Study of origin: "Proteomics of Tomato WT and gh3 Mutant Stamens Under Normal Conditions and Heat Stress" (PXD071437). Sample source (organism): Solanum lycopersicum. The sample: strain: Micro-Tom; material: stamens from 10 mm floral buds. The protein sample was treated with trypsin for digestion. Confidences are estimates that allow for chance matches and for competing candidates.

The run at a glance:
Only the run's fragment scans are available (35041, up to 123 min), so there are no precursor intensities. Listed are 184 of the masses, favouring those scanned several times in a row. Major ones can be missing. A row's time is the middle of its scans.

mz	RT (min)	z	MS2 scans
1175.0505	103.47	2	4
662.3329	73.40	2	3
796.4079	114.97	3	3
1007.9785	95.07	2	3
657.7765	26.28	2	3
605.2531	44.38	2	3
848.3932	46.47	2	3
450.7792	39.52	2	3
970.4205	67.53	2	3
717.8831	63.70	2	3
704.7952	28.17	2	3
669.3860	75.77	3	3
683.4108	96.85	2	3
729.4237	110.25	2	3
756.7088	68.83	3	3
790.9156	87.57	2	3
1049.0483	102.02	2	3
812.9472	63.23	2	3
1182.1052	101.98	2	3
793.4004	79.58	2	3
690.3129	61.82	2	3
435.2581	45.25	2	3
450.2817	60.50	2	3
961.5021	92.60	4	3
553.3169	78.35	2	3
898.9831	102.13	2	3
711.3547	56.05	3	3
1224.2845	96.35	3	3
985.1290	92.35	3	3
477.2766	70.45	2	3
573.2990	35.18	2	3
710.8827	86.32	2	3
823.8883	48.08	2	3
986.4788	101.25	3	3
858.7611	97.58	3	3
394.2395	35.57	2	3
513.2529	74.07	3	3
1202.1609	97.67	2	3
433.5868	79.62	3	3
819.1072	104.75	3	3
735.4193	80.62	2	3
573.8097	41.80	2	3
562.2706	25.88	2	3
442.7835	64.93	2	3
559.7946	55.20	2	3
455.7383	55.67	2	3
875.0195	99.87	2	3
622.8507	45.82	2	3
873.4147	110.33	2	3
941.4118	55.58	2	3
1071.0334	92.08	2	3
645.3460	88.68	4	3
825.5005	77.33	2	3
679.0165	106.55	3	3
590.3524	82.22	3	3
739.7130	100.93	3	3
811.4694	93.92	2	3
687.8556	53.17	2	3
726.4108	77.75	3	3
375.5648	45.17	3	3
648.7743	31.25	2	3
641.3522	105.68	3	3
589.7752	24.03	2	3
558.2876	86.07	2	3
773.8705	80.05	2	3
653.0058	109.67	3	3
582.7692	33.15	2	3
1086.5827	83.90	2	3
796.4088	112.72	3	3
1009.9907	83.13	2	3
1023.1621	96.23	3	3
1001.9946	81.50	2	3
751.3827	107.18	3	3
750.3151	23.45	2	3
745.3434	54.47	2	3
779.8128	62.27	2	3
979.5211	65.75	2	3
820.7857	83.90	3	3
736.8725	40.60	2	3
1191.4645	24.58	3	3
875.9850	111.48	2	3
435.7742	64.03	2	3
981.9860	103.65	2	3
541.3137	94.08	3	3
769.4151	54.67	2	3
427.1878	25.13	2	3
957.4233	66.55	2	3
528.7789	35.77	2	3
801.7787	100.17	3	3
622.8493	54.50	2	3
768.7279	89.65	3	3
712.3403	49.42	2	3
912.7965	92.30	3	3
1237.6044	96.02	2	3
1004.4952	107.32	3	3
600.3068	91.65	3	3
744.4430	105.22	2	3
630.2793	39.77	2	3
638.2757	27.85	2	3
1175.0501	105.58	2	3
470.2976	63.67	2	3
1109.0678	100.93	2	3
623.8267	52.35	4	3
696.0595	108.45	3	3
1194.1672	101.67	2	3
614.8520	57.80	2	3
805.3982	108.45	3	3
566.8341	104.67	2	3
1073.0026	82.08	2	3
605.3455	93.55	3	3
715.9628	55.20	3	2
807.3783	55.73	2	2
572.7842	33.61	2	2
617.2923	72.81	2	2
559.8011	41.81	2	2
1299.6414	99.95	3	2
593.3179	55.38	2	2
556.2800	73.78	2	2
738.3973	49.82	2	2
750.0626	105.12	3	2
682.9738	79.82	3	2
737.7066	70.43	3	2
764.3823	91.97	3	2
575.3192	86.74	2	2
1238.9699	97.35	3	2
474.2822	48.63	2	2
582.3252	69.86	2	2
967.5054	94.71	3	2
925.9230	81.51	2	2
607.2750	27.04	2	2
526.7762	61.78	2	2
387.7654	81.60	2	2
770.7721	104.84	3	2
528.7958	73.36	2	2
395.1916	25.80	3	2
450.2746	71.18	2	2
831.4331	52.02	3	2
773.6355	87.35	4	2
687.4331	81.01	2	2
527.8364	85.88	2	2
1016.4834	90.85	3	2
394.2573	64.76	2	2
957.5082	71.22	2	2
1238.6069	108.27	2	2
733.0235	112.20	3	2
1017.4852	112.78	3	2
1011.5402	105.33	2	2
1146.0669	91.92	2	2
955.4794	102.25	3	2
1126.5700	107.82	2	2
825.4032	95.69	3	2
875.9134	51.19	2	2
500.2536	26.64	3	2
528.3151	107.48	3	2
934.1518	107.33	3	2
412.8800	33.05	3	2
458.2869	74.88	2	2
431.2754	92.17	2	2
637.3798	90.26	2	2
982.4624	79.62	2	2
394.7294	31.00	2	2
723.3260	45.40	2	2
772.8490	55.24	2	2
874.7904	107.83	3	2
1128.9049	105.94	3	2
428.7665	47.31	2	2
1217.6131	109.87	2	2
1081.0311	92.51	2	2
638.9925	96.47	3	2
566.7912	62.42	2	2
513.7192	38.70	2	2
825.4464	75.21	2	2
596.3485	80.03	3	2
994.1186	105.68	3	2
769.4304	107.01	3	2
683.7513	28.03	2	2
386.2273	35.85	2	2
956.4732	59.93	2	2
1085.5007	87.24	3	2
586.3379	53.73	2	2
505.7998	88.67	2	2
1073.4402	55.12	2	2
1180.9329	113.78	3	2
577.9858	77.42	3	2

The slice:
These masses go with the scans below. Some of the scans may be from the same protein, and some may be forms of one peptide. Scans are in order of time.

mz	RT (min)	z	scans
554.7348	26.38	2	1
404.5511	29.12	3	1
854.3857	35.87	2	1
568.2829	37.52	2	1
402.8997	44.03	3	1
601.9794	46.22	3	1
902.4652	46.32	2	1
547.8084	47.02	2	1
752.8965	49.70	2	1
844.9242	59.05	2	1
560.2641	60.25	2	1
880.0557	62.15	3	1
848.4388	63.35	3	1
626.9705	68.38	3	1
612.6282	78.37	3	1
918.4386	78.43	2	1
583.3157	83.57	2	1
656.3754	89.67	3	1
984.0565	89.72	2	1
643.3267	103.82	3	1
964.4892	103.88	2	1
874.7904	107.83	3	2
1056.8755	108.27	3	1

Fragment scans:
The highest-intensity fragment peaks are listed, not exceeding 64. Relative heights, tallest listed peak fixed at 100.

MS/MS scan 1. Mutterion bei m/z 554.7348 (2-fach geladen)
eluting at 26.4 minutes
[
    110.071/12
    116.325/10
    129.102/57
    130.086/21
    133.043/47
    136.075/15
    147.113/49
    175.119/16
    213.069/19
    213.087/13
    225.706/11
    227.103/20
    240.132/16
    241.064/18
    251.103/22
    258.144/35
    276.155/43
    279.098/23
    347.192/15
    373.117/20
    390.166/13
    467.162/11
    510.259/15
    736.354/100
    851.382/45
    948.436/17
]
Fragment annotation: y1-H2O 129.102, y1-NH3 130.086, a1 133.043, imm Y 136.075, y1 147.113, int. PD 213.087, int. PE 227.103, y2-H2O 258.144, y2 276.155, y3 347.192, b3 373.117, int. PEY 390.166, y4 510.259, y6 736.354, y7 851.382, y8 948.436
Peptide: C[+57.0215]PDPEYAEK
Probability: 99%
Source protein: Chorismate synthase 1, chloroplastic (CS1, Q42884)

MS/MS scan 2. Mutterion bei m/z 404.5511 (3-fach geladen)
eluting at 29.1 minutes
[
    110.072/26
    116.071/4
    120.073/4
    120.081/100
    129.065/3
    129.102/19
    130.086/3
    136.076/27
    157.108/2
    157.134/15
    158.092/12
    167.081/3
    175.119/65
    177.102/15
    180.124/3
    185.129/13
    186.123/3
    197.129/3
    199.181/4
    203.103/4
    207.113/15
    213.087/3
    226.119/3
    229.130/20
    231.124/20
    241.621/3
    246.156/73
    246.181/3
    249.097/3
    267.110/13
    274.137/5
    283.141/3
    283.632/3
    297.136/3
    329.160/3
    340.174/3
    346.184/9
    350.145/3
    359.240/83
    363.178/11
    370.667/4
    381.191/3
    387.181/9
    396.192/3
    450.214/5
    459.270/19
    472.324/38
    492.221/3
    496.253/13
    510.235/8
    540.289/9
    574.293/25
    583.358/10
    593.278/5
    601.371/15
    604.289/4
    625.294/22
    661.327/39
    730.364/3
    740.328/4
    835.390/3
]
Fragment annotation: imm H 110.072, y1-H2O 157.108, int. IA-CO 157.134, y1-NH3 158.092, y1 175.119, y3^2+ 180.124, int. IA 185.129, b2-H2O 226.119, y2-NH3 229.130, y2 246.156, int. HE-H2O 249.097, int. HE 267.110, b5-H2O^2+ 297.136, y3 359.240, b3-H2O 363.178, b6^2+ 370.667, b3 381.191, y4 472.324, b4-H2O 492.221, int. KHET 496.253, b4 510.235, y9-NH3^2+ 540.289, y5-H2O 583.358, b5-H2O 593.278, y5 601.371, b6 740.328, b7-H2O 835.390
Peptide: DKHETELIAR
Probability: 99%
Source protein: Chorismate synthase 1, chloroplastic (CS1, Q42884) (or a close relative)

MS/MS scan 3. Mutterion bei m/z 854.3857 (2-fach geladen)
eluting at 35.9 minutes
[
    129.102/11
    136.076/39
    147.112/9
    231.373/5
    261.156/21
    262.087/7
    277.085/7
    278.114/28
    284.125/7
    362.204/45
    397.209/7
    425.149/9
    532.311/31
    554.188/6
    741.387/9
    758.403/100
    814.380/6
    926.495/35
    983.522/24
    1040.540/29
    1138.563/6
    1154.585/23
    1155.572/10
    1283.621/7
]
Fragment annotation: y1-H2O 129.102, imm Y 136.076, y1 147.112, y2 261.156, int. NM[+15.9949] 262.087, int. M[+15.9949]E 277.085, b2 278.114, int. PEG 284.125, y3 362.204, int. PEGI 397.209, b3 425.149, y5 532.311, b4 554.188, y7-NH3 741.387, y7 758.403, y9 926.495, y10 983.522, y11 1040.540, y12 1154.585, y13 1283.621
Peptide: YNM[+15.9949]ENGGPAPEGITNK
Probability: 99%
Source protein: phosphoglucomutase (alpha-D-glucose-1,6-bisphosphate-dependent) (LOC101267885, A0A3Q7G087)

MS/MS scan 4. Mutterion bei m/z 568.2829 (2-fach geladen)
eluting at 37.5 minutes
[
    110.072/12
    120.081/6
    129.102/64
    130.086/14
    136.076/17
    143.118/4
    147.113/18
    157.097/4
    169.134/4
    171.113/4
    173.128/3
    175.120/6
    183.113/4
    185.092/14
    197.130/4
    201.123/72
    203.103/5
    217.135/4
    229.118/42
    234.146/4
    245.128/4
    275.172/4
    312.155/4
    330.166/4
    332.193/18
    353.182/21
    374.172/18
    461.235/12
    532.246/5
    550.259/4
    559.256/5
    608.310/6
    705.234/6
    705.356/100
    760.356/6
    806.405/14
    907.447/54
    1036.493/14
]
Fragment annotation: imm F 120.081, y1-H2O 129.102, y1-NH3 130.086, y1 147.113, int. TT-H2O 185.092, a2 201.123, int. TT 203.103, int. PF-CO 217.135, b2 229.118, int. PF 245.128, y2 275.172, b3-H2O 312.155, b3 330.166, y3 332.193, y6^2+ 353.182, int. PFE 374.172, y4 461.235, y6 705.356, y7 806.405, y8 907.447, y9 1036.493
Peptide: VETTPFEGQK
Probability: 99%
Source protein: phosphoglucomutase (alpha-D-glucose-1,6-bisphosphate-dependent) (LOC101267885, A0A3Q7G087)

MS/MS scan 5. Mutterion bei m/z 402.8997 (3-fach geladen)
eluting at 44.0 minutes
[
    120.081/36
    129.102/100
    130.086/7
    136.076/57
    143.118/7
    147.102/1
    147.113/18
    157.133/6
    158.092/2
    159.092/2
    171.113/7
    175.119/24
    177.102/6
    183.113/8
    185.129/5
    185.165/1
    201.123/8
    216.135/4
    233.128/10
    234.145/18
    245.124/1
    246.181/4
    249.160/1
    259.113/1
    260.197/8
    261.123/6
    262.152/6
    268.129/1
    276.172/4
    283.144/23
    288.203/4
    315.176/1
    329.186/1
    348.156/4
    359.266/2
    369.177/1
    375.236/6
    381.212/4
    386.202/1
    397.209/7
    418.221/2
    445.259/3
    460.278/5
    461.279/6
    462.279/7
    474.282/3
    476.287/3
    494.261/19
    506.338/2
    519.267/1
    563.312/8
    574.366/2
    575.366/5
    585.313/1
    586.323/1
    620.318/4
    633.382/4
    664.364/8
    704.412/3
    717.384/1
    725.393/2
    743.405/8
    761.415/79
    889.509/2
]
Fragment annotation: imm F 120.081, a2 143.118, y1-NH3 158.092, b2 171.113, y1 175.119, y2-NH3 245.124, y2 262.152, y3 375.236, y7^2+ 381.212, y8^2+ 445.259, y4 476.287, y5 563.312, y6 664.364, y7-H2O 743.405, y7 761.415, y8 889.509
Peptide: IGFKPTSTISR
Probability: 99%
Source protein: Chorismate synthase 1, chloroplastic (CS1, Q42884)

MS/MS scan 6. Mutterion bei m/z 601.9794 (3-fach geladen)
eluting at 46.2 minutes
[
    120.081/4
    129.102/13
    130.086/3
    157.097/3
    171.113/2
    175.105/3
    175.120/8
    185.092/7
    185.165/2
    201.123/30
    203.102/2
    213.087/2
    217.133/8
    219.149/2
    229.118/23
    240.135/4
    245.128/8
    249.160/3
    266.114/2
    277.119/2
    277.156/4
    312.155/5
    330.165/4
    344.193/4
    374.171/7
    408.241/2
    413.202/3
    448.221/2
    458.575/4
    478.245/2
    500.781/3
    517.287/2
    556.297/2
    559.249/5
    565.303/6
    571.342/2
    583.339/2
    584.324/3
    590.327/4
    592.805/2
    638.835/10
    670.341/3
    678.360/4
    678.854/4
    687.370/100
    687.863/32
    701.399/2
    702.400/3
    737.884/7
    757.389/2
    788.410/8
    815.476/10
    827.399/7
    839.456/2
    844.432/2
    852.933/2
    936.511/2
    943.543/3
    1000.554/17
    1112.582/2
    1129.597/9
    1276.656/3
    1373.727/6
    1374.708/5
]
Compared with scan 4, the neutral mass is about 668.37 Da heavier. Recurring here: scan 4's b2 and b3. Moved by the same mass: that scan's y1 to 815.476 (y8 here), y2 to 943.543 (y9 here), y3 to 1000.554 (y10 here), y4 to 1129.597 (y11 here), y6 to 1373.727 (y13 here).
Fragment annotation: imm F 120.081, int. GL 171.113, y1 175.120, int. TT-H2O 185.092, a2 201.123, int. TT 203.102, int. PF-CO 217.133, b2 229.118, int. PF 245.128, int. FE 277.119, b3-H2O 312.155, b3 330.165, y7^2+ 344.193, int. PFE 374.171, y8^2+ 408.241, b4-H2O 413.202, y10^2+ 500.781, y11-H2O^2+ 556.297, int. PFEGQ 559.249, y11^2+ 565.303, y6 590.327, y12^2+ 638.835, y13-H2O^2+ 678.360, y13-NH3^2+ 678.854, y7 687.370, y14^2+ 737.884, y15^2+ 788.410, y8 815.476, y16^2+ 852.933, y9 943.543, y10 1000.554, y11-NH3 1112.582, y11 1129.597, y12 1276.656, y13 1373.727
Peptide: VETTPFEGQKPGTSGLR
Probability: 99%
Source protein: phosphoglucomutase (alpha-D-glucose-1,6-bisphosphate-dependent) (LOC101267885, A0A3Q7G087)

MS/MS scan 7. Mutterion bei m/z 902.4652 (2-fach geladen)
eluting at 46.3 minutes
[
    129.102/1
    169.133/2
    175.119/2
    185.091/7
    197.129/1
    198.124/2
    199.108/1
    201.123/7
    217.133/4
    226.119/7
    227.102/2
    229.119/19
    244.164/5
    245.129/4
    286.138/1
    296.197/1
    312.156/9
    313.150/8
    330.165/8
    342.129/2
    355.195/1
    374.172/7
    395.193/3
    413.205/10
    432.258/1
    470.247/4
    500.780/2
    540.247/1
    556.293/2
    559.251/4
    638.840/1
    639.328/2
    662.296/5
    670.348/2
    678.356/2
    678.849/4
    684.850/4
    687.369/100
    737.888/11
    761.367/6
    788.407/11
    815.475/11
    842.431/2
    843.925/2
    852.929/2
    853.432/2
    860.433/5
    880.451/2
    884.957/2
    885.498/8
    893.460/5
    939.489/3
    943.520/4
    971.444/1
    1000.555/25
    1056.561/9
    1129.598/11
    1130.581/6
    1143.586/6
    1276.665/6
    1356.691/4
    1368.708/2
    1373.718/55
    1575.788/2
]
Same neutral mass as scan 6, in a different charge state and at about the same time. Recurring here: that scan's y10^2+, y11, y12, y12^2+, y13, y14^2+, y15^2+ and y16^2+.
Fragment annotation: y1 175.119, int. TP 199.108, a2 201.123, int. PF-CO 217.133, b2 229.119, int. PF 245.129, b3-H2O 312.156, b3 330.165, int. PFE 374.172, b4-H2O 413.205, y4 432.258, y10^2+ 500.780, y11-H2O^2+ 556.293, int. PFEGQ 559.251, y12^2+ 638.840, y7-NH3 670.348, y13-H2O^2+ 678.356, y13-NH3^2+ 678.849, y7 687.369, y14^2+ 737.888, y15^2+ 788.407, y8 815.475, y16-H2O^2+ 843.925, y16^2+ 852.929, y16^2+ isotope 853.432, prec-H2O^2+ 893.460, y9 943.520, b9-H2O 971.444, y10 1000.555, y11 1129.598, y12 1276.665, y13-NH3 1356.691, y13 1373.718
Peptide: VETTPFEGQKPGTSGLR
Probability: 99%
Source protein: phosphoglucomutase (alpha-D-glucose-1,6-bisphosphate-dependent) (LOC101267885, A0A3Q7G087)

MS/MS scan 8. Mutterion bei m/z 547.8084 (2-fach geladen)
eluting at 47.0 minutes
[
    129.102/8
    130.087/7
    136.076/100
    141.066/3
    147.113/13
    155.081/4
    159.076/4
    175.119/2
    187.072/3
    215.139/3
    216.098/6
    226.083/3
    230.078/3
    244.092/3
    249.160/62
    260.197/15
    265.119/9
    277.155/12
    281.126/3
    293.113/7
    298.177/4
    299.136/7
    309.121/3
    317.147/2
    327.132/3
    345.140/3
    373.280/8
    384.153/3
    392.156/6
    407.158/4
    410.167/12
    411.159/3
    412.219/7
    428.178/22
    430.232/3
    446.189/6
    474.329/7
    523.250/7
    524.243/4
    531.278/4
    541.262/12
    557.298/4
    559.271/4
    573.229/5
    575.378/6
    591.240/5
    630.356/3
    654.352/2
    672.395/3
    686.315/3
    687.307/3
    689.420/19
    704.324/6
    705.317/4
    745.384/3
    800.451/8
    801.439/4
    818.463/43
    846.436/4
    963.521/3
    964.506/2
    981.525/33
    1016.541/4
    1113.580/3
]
Fragment annotation: y1-H2O 129.102, y1-NH3 130.087, imm Y 136.076, y1 147.113, int. TI 215.139, int. NT 216.098, int. EN-H2O 226.083, int. EN 244.092, a2 249.160, y2 260.197, int. YE-CO 265.119, b2 277.155, int. YE 293.113, int. NTT-H2O 299.136, int. NTT 317.147, int. ENT-H2O 327.132, int. ENT 345.140, y3 373.280, int. YEN 407.158, int. NTTI 430.232, int. ENTT 446.189, y4 474.329, y5 575.378, y6-NH3 672.395, y6 689.420, b6-H2O 704.324, y7-H2O 800.451, y7-NH3 801.439, y7 818.463, y8-H2O 963.521, y8-NH3 964.506, y8 981.525
Peptide: IYENTTIIK
Probability: 99%
Source protein: phosphoglucomutase (alpha-D-glucose-1,6-bisphosphate-dependent) (LOC101267885, A0A3Q7G087)

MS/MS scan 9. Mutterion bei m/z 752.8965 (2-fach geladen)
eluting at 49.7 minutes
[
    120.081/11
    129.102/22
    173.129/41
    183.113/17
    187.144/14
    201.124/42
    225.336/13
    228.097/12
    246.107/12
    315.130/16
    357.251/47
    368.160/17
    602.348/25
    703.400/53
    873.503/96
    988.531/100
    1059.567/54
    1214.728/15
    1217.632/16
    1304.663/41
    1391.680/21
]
Fragment annotation: y1-H2O 129.102, a2 173.129, b2-H2O 183.113, b2 201.124, int. SGT-H2O 228.097, int. SGT 246.107, y3 357.251, y6 602.348, y7 703.400, y9 873.503, y10 988.531, y11 1059.567, y13 1217.632, y14 1304.663, y15 1391.680
Peptide: ISSGTADGLTTGSPIK
Probability: 99%
Source protein: Chorismate synthase 1, chloroplastic (CS1, Q42884) (or a close relative)

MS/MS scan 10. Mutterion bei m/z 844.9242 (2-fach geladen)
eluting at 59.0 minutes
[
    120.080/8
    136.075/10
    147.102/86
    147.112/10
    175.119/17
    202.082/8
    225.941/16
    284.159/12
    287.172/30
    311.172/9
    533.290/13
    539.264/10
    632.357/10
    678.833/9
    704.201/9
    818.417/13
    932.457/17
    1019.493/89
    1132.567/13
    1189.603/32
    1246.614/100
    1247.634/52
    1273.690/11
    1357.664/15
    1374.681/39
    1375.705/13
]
Fragment annotation: y1 175.119, b3 202.082, y4 533.290, b7-H2O 539.264, y5 632.357, y13-H2O^2+ 678.833, y7 818.417, y8 932.457, y9 1019.493, y10 1132.567, y11 1189.603, y12 1246.614, y13-NH3 1357.664, y13 1374.681
Peptide: SGGIQGGISNGEVINMR
Probability: 99%
Source protein: Chorismate synthase 1, chloroplastic (CS1, Q42884)

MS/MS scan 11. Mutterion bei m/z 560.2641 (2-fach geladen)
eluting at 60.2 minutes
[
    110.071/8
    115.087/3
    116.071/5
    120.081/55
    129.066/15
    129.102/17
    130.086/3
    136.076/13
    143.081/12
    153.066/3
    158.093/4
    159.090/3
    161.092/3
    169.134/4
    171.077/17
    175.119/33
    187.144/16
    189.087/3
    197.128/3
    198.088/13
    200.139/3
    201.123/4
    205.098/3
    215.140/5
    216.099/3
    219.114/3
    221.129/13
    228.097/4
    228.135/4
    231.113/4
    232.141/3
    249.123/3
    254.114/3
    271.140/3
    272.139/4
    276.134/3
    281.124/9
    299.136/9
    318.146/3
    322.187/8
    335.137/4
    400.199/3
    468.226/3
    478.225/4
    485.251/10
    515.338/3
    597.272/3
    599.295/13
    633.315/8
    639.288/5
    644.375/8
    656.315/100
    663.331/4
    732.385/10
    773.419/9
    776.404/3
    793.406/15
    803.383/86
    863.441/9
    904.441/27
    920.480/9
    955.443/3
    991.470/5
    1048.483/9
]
Fragment annotation: imm F 120.081, b2 129.066, imm Y 136.076, y1-NH3 158.093, int. ST-CO 161.092, int. ST-H2O 171.077, y1 175.119, int. ST 189.087, b3-H2O 198.088, int. FG 205.098, b3 216.099, int. TF-CO 221.129, int. TF-H2O 231.113, int. TF 249.123, b4-H2O 299.136, y2 322.187, int. GNY 335.137, y3-NH3 468.226, y3 485.251, y4 599.295, y5-NH3 639.288, y5 656.315, y6 803.383, y8 991.470, y9 1048.483
Peptide: AGSTFGNYFR
Probability: 99%
Source protein: Chorismate synthase 1, chloroplastic (CS1, Q42884)

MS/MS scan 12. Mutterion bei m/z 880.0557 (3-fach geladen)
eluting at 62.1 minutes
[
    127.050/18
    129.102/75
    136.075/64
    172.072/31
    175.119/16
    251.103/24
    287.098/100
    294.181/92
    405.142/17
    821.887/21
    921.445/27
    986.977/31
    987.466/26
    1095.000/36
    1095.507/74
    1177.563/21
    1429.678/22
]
Fragment annotation: y1-H2O 129.102, imm Y 136.075, b2 172.072, int. YS 251.103, b3 287.098, y2 294.181, y16^2+ 921.445, y19^2+ 1095.000, y19^2+ isotope 1095.507
Peptide: GNDYSEMSLAYRPSHADATYDFK
Probability: 90%
Source protein: Chorismate synthase 1, chloroplastic (CS1, Q42884) (or a close relative)

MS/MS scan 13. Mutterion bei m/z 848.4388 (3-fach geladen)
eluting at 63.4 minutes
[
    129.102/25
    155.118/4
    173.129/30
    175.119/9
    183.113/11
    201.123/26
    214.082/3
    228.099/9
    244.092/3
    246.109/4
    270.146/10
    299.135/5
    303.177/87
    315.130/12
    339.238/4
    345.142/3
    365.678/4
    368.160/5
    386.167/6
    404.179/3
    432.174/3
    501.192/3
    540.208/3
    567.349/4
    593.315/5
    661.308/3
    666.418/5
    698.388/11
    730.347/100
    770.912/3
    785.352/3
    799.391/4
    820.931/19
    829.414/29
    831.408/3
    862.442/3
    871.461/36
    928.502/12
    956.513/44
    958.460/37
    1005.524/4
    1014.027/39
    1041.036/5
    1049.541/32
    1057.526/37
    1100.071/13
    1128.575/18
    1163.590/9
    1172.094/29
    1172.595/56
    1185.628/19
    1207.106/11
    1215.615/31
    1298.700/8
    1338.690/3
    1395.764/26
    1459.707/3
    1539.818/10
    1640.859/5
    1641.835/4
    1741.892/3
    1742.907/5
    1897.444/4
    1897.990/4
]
Relative to scan 9, the neutral mass is about 1038.52 Da heavier. Recurring here: that scan's b2. Shifted by that mass: scan 9's y3 to 1395.764 (y12 here), y6 to 1640.859 (y15 here), y7 to 1741.892 (y16 here).
Fragment annotation: a2 173.129, y1 175.119, b2-H2O 183.113, b2 201.123, int. SGT-H2O 228.099, int. DQ 244.092, int. SGT 246.109, b3-H2O 270.146, y2 303.177, int. PIK 339.238, int. TDQ 345.142, y6^2+ 365.678, int. PIKVE 567.349, y10^2+ 593.315, int. PIKVEV 666.418, y12^2+ 698.388, y6 730.347, y15^2+ 820.931, y7 829.414, y16-H2O^2+ 862.442, y16^2+ 871.461, y18^2+ 956.513, y8 958.460, y19-NH3^2+ 1005.524, y19^2+ 1014.027, y20-NH3^2+ 1041.036, y20^2+ 1049.541, y9 1057.526, y21^2+ 1100.071, y22^2+ 1128.575, y23-NH3^2+ 1163.590, y23^2+ 1172.094, y23^2+ isotope 1172.595, y10 1185.628, y24-NH3^2+ 1207.106, y24^2+ 1215.615, y11 1298.700, y12 1395.764, y14 1539.818, y15 1640.859, y16 1741.892, y16 isotope 1742.907
Peptide: ISSGTADGLTTGSPIKVEVPNTDQR
Probability: 99%
Source protein: Chorismate synthase 1, chloroplastic (CS1, Q42884) (or a close relative)

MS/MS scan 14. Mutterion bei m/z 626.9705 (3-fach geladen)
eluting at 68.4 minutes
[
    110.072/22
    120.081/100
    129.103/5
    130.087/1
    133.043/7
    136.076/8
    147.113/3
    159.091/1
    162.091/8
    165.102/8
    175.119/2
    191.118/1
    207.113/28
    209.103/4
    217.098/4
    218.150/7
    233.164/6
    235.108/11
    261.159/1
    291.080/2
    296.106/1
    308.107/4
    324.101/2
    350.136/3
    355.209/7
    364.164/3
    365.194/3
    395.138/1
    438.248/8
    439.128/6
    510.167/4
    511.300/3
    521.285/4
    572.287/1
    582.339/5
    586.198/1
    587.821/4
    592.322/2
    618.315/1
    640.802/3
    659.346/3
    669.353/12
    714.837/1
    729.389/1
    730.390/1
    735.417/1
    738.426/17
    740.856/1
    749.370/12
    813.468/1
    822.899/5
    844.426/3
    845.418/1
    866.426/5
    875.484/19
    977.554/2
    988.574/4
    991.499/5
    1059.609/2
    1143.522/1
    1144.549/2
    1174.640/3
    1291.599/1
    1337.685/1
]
Fragment annotation: imm H 110.072, imm F 120.081, y1-H2O 129.103, y1-NH3 130.087, imm C(cam) 133.043, imm Y 136.076, y1 147.113, a2 207.113, int. HA 209.103, b2-H2O 217.098, y2 218.150, b2 235.108, int. C[+57.0215]Y-CO 296.106, int. FC[+57.0215] 308.107, int. C[+57.0215]Y 324.101, int. YDA 350.136, y3 355.209, b3-H2O 364.164, int. HGVA 365.194, int. SFC[+57.0215] 395.138, y9^2+ 438.248, int. C[+57.0215]YD 439.128, int. C[+57.0215]YDA 510.167, y5 511.300, y6 582.339, int. FC[+57.0215]YD 586.198, y12^2+ 587.821, y13^2+ 669.353, y8 738.426, y14-NH3^2+ 740.856, y14^2+ 749.370, y15^2+ 822.899, y16^2+ 866.426, y9 875.484, y10 988.574, y11 1059.609, y12 1174.640, y13 1337.685
Peptide: FSFC[+57.0215]YDALHGVAGVHAK
Probability: 99%
Source protein: phosphoglucomutase (alpha-D-glucose-1,6-bisphosphate-dependent) (LOC101267885, A0A3Q7G087)

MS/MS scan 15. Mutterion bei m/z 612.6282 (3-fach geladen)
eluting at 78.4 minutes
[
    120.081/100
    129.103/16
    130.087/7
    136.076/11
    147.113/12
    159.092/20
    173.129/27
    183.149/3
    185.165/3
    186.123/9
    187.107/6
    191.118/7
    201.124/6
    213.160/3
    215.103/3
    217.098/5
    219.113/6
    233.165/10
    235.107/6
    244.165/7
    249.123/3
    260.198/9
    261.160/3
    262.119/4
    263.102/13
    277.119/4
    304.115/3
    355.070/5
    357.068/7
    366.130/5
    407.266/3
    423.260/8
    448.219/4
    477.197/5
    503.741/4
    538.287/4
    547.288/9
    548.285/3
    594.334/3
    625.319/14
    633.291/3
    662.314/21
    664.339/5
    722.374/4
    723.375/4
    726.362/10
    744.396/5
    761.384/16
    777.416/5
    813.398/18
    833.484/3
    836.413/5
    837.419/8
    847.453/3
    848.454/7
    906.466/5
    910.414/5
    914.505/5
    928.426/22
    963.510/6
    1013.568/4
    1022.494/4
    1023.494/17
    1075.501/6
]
Fragment annotation: imm F 120.081, y1-H2O 129.103, y1-NH3 130.087, imm Y 136.076, y1 147.113, b2 186.123, int. DV-CO 187.107, int. DV 215.103, int. FD-CO 235.107, y2 260.198, int. FD 263.102, int. DST 304.115, int. SDY 366.130, y3 423.260, b4 448.219, int. FDVD 477.197, y4 538.287, b5 547.288, y5 625.319, b6 662.314, y6 726.362, b7 761.384, y7 813.398, y8-H2O 910.414, y8 928.426, y9 1075.501
Peptide: GKFDVDVFDSTSDYLK
Probability: 99%
Source protein: phosphoglucomutase (alpha-D-glucose-1,6-bisphosphate-dependent) (LOC101267885, A0A3Q7G087)
Probably co-isolated: SIWNEADFIK, charge 2, m/z 611.81; its peaks: b2 201.124, y3 407.266, y6 722.374, y7 836.413, y8 1022.494

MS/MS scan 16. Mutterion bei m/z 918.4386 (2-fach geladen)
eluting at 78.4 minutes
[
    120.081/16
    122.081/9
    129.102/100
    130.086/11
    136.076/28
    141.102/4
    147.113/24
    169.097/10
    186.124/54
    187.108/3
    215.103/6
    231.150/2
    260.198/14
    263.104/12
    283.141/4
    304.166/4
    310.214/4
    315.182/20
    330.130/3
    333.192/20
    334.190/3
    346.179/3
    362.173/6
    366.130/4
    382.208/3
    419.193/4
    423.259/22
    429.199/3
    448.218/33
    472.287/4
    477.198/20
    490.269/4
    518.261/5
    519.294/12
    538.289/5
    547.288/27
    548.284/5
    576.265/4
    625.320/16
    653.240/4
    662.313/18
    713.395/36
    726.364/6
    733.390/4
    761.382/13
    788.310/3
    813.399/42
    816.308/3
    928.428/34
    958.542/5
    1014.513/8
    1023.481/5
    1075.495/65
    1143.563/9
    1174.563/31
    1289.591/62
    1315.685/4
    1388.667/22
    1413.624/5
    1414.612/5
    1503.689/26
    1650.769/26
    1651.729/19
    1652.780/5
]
Same neutral mass as scan 15, at another charge and at about the same time. Shared peaks include that scan's y2, y3, y4, y5, y6, y7, y8 and y9.
Fragment annotation: imm F 120.081, y1-H2O 129.102, y1-NH3 130.086, imm Y 136.076, y1 147.113, b2-NH3 169.097, b2 186.124, int. DV-CO 187.108, int. DV 215.103, y2 260.198, int. FD 263.104, b3-H2O 315.182, int. DVD 330.130, b3 333.192, int. FDV 362.173, int. SDY 366.130, y3 423.259, int. DVDV 429.199, b4 448.218, int. FDVD 477.198, int. KFDV 490.269, a5 519.294, y4 538.289, b5 547.288, y5 625.320, b6 662.313, y6 726.364, a7 733.390, b7 761.382, y7 813.399, y8 928.428, b9 1023.481, y9 1075.495, y10 1174.563, y11 1289.591, y12 1388.667, b13 1413.624, y13 1503.689, y14 1650.769
Peptide: GKFDVDVFDSTSDYLK
Probability: 99%
Source protein: phosphoglucomutase (alpha-D-glucose-1,6-bisphosphate-dependent) (LOC101267885, A0A3Q7G087)

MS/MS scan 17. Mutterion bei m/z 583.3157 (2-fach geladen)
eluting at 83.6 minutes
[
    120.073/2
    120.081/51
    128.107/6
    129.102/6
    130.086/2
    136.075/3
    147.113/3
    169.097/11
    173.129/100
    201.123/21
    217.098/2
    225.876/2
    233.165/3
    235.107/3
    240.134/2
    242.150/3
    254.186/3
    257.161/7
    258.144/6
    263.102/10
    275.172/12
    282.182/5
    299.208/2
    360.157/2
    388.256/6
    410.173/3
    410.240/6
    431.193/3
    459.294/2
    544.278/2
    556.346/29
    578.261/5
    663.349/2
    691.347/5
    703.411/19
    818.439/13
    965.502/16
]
Fragment annotation: imm F 120.081, y1-H2O 129.102, y1-NH3 130.086, y1 147.113, int. PA 169.097, a2 173.129, b2 201.123, int. FD-CO 235.107, int. IQ 242.150, y2-H2O 257.161, y2-NH3 258.144, int. FD 263.102, y2 275.172, int. PAI 282.182, int. DFP 360.157, y3 388.256, int. FDF 410.173, int. PAIQ 410.240, int. DFPA 431.193, y4 459.294, y5 556.346, y6 703.411, y7 818.439, y8 965.502
Peptide: SIFDFPAIQK
Probability: 99%
Source protein: phosphoglucomutase (alpha-D-glucose-1,6-bisphosphate-dependent) (LOC101267885, A0A3Q7G087)

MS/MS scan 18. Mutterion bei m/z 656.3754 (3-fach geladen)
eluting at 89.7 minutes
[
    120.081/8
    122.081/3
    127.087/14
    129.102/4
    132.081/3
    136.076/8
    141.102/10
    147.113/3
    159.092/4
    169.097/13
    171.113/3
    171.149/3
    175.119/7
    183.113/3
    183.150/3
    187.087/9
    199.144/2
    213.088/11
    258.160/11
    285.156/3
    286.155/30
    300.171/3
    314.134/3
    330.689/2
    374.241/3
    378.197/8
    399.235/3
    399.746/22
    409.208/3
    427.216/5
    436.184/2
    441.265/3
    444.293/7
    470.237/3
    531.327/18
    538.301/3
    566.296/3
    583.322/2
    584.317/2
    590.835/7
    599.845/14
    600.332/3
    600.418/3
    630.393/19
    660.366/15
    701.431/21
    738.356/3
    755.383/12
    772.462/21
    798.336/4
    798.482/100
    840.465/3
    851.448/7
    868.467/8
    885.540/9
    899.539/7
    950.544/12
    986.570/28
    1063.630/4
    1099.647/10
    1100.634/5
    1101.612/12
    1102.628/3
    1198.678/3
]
Fragment annotation: int. PA-CO 141.102, imm W 159.092, int. PA 169.097, int. IG 171.113, int. VV-CO 171.149, y1 175.119, int. VV 199.144, a2 258.160, int. NGL 285.156, b2 286.155, int. WI 300.171, b3 399.235, y8^2+ 399.746, y9-H2O^2+ 441.265, y4 444.293, y5 531.327, b5 584.317, y6 630.393, y7 701.431, b7-NH3 738.356, b7 755.383, y8 798.482, b8-NH3 851.448, b8 868.467, y9 899.539, y10 986.570, y11 1099.647
Peptide: VWIGQNGLLSTPAVSAVVR
Probability: 99%
Source protein: phosphoglucomutase (alpha-D-glucose-1,6-bisphosphate-dependent) (LOC101267885, A0A3Q7G087)

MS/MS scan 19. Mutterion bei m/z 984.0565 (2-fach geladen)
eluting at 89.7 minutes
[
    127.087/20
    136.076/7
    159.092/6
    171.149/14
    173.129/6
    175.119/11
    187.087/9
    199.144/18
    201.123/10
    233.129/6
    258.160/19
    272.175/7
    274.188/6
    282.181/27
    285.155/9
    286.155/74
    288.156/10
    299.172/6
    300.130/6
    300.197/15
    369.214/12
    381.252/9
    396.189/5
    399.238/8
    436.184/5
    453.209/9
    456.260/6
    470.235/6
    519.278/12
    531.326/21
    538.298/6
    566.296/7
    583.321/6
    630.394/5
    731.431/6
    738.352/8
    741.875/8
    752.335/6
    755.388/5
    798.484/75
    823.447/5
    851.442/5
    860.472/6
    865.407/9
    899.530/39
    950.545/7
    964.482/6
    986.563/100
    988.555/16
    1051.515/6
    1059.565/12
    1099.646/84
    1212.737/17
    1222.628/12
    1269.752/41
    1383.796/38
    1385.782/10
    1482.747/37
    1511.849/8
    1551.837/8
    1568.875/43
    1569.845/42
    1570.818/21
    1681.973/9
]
The same neutral mass as scan 18, at another charge and at about the same time. Recurring here: scan 18's b7, y1, y5, y6, y8, y9, y10 and y11.
Fragment annotation: imm W 159.092, int. VV-CO 171.149, int. LS-CO 173.129, y1 175.119, int. VV 199.144, int. LS 201.123, a2 258.160, y2 274.188, int. NGL 285.155, b2 286.155, int. IGQ 299.172, int. GQN 300.130, int. TPAV 369.214, b3 399.238, b4 456.260, y5 531.326, y6 630.394, b7-NH3 738.352, b7 755.388, y8 798.484, b8-NH3 851.442, y9 899.530, y10 986.563, y11 1099.646, y12 1212.737, y13 1269.752, y14 1383.796, y15 1511.849, y16-NH3 1551.837, y16 1568.875, y17 1681.973
Peptide: VWIGQNGLLSTPAVSAVVR
Probability: 99%
Source protein: phosphoglucomutase (alpha-D-glucose-1,6-bisphosphate-dependent) (LOC101267885, A0A3Q7G087)

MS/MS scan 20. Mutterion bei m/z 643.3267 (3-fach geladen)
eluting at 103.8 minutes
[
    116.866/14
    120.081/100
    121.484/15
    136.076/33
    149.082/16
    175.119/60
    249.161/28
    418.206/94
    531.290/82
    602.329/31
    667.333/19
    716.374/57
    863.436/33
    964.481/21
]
Fragment annotation: imm F 120.081, imm Y 136.076, y1 175.119, a2 249.161, y4 418.206, y5 531.290, y6 602.329, y7 716.374, y8 863.436, b8 964.481
Peptide: YLQNFVQATFNALGADR
Probability: 90%
Source protein: phosphoglucomutase (alpha-D-glucose-1,6-bisphosphate-dependent) (LOC101267885, A0A3Q7G087)

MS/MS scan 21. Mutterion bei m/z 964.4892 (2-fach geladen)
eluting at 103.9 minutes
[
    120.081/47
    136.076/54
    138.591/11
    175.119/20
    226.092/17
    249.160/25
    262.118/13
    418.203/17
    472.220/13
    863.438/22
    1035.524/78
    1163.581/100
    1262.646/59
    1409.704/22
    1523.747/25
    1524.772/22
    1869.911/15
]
The same neutral mass as scan 20, at another charge and at about the same time. Shared peaks include that scan's y1, y4 and y8.
Fragment annotation: imm F 120.081, imm Y 136.076, y1 175.119, a2 249.160, int. NF 262.118, y4 418.203, y8 863.438, y10 1035.524, y11 1163.581, y12 1262.646, y13 1409.704, y14 1523.747
Peptide: YLQNFVQATFNALGADR
Probability: 99%
Source protein: phosphoglucomutase (alpha-D-glucose-1,6-bisphosphate-dependent) (LOC101267885, A0A3Q7G087)

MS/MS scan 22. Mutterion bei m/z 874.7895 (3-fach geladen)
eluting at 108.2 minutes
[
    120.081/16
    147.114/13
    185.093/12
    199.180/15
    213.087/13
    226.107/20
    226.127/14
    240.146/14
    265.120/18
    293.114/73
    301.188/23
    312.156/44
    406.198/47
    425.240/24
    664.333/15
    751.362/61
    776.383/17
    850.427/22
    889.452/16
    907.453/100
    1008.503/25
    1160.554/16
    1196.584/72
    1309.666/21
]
Fragment annotation: imm F 120.081, y1 147.114, int. PD-CO 185.093, int. PD 213.087, a2 265.120, b2 293.114, y3 301.188, int. PDV 312.156, b3 406.198, int. LPDV 425.240, y6 664.333, y7 751.362, b7 776.383, y8 850.427, y9 907.453, y10 1008.503, y12 1196.584, y13 1309.666
Peptide: EYLIAEGLPDVIISTTGVSSFEGPK
Probability: 98%
Source protein: phosphoglucomutase (alpha-D-glucose-1,6-bisphosphate-dependent) (LOC101267885, A0A3Q7G087)

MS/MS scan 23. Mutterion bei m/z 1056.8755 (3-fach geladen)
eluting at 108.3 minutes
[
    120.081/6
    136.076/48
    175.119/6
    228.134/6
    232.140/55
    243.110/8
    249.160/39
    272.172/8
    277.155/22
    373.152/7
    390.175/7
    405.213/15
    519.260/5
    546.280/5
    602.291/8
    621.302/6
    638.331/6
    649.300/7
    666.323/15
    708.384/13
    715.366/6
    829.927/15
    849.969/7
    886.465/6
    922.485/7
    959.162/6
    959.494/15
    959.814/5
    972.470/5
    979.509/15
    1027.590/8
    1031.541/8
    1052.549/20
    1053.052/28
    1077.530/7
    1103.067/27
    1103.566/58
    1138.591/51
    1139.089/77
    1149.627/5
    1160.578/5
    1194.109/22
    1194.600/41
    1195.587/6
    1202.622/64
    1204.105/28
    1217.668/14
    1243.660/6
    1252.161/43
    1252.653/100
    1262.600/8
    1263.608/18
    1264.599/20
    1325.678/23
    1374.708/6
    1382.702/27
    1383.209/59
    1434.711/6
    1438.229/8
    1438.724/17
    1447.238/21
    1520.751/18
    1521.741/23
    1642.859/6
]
Fragment annotation: imm F 120.081, imm Y 136.076, y1 175.119, int. VQ 228.134, y2 232.140, int. QN 243.110, a2 249.160, b2 277.155, int. QNF 390.175, b3 405.213, b4 519.260, a5 638.331, b5-NH3 649.300, b5 666.323, y14^2+ 708.384, y17^2+ 829.927, y18^2+ 886.465, y11 1031.541, y21^2+ 1052.549, y21^2+ isotope 1053.052, y22^2+ 1103.067, y22^2+ isotope 1103.566, y23^2+ 1138.591, y23^2+ isotope 1139.089, y12 1160.578, y24-NH3^2+ 1194.109, b10-H2O 1194.600, b10-NH3 1195.587, y24^2+ 1202.622, y25-NH3^2+ 1243.660, y25^2+ 1252.161, y25^2+ isotope 1252.653, y26^2+ 1325.678, b26-NH3^2+ 1374.708, y27^2+ 1382.702, b26^2+ 1383.209, y28-NH3^2+ 1438.229, y28-NH3^2+ isotope 1438.724
Peptide: YLQNFVQATFNALGADRVEGATLVVSGDGR
Probability: 99%
Source protein: phosphoglucomutase (alpha-D-glucose-1,6-bisphosphate-dependent) (LOC101267885, A0A3Q7G087)

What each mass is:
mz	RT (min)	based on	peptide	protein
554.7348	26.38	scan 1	C[+57.0215]PDPEYAEK	CS1
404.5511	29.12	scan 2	DKHETELIAR	CS1 (or a close relative)
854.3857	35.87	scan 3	YNM[+15.9949]ENGGPAPEGITNK	phosphoglucomutase (alpha-D-glucose-1,6-bisphosphate-dependent) (A0A3Q7G087)
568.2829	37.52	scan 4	VETTPFEGQK	phosphoglucomutase (alpha-D-glucose-1,6-bisphosphate-dependent) (A0A3Q7G087)
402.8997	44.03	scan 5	IGFKPTSTISR	CS1
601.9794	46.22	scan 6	VETTPFEGQKPGTSGLR	phosphoglucomutase (alpha-D-glucose-1,6-bisphosphate-dependent) (A0A3Q7G087)
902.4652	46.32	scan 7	VETTPFEGQKPGTSGLR	phosphoglucomutase (alpha-D-glucose-1,6-bisphosphate-dependent) (A0A3Q7G087)
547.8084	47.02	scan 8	IYENTTIIK	phosphoglucomutase (alpha-D-glucose-1,6-bisphosphate-dependent) (A0A3Q7G087)
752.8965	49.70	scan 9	ISSGTADGLTTGSPIK	CS1 (or a close relative)
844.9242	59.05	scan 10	SGGIQGGISNGEVINMR	CS1
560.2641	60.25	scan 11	AGSTFGNYFR	CS1
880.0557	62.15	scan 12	GNDYSEMSLAYRPSHADATYDFK	CS1 (or a close relative)
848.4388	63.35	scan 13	ISSGTADGLTTGSPIKVEVPNTDQR	CS1 (or a close relative)
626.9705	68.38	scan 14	FSFC[+57.0215]YDALHGVAGVHAK	phosphoglucomutase (alpha-D-glucose-1,6-bisphosphate-dependent) (A0A3Q7G087)
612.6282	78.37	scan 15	GKFDVDVFDSTSDYLK	phosphoglucomutase (alpha-D-glucose-1,6-bisphosphate-dependent) (A0A3Q7G087)
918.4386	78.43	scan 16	GKFDVDVFDSTSDYLK	phosphoglucomutase (alpha-D-glucose-1,6-bisphosphate-dependent) (A0A3Q7G087)
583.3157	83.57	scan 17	SIFDFPAIQK	phosphoglucomutase (alpha-D-glucose-1,6-bisphosphate-dependent) (A0A3Q7G087)
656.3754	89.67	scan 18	VWIGQNGLLSTPAVSAVVR	phosphoglucomutase (alpha-D-glucose-1,6-bisphosphate-dependent) (A0A3Q7G087)
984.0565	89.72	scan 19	VWIGQNGLLSTPAVSAVVR	phosphoglucomutase (alpha-D-glucose-1,6-bisphosphate-dependent) (A0A3Q7G087)
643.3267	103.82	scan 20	YLQNFVQATFNALGADR	phosphoglucomutase (alpha-D-glucose-1,6-bisphosphate-dependent) (A0A3Q7G087)
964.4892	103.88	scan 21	YLQNFVQATFNALGADR	phosphoglucomutase (alpha-D-glucose-1,6-bisphosphate-dependent) (A0A3Q7G087)
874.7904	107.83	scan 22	EYLIAEGLPDVIISTTGVSSFEGPK	phosphoglucomutase (alpha-D-glucose-1,6-bisphosphate-dependent) (A0A3Q7G087)
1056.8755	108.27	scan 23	YLQNFVQATFNALGADRVEGATLVVSGDGR	phosphoglucomutase (alpha-D-glucose-1,6-bisphosphate-dependent) (A0A3Q7G087)

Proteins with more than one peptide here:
- Scans 1, 2, 5, 9, 10, 11, 12 and 13: 8 peptides of Chorismate synthase 1, chloroplastic (CS1, Q42884). These scans cover residues 55-64, 120-167, 240-248, 338-365 and 373-382 of its 440 residues. 4 of the peptides could also come from a close relative.
- Scans 3, 4, 6, 7, 8, 14, 15, 16, 17, 18, 19, 20, 21, 22 and 23: 11 peptides of phosphoglucomutase (alpha-D-glucose-1,6-bisphosphate-dependent) (LOC101267885, A0A3Q7G087). These scans cover residues 9-25, 36-65, 87-105, 138-203, 207-216 and 223-239 of its 583 residues.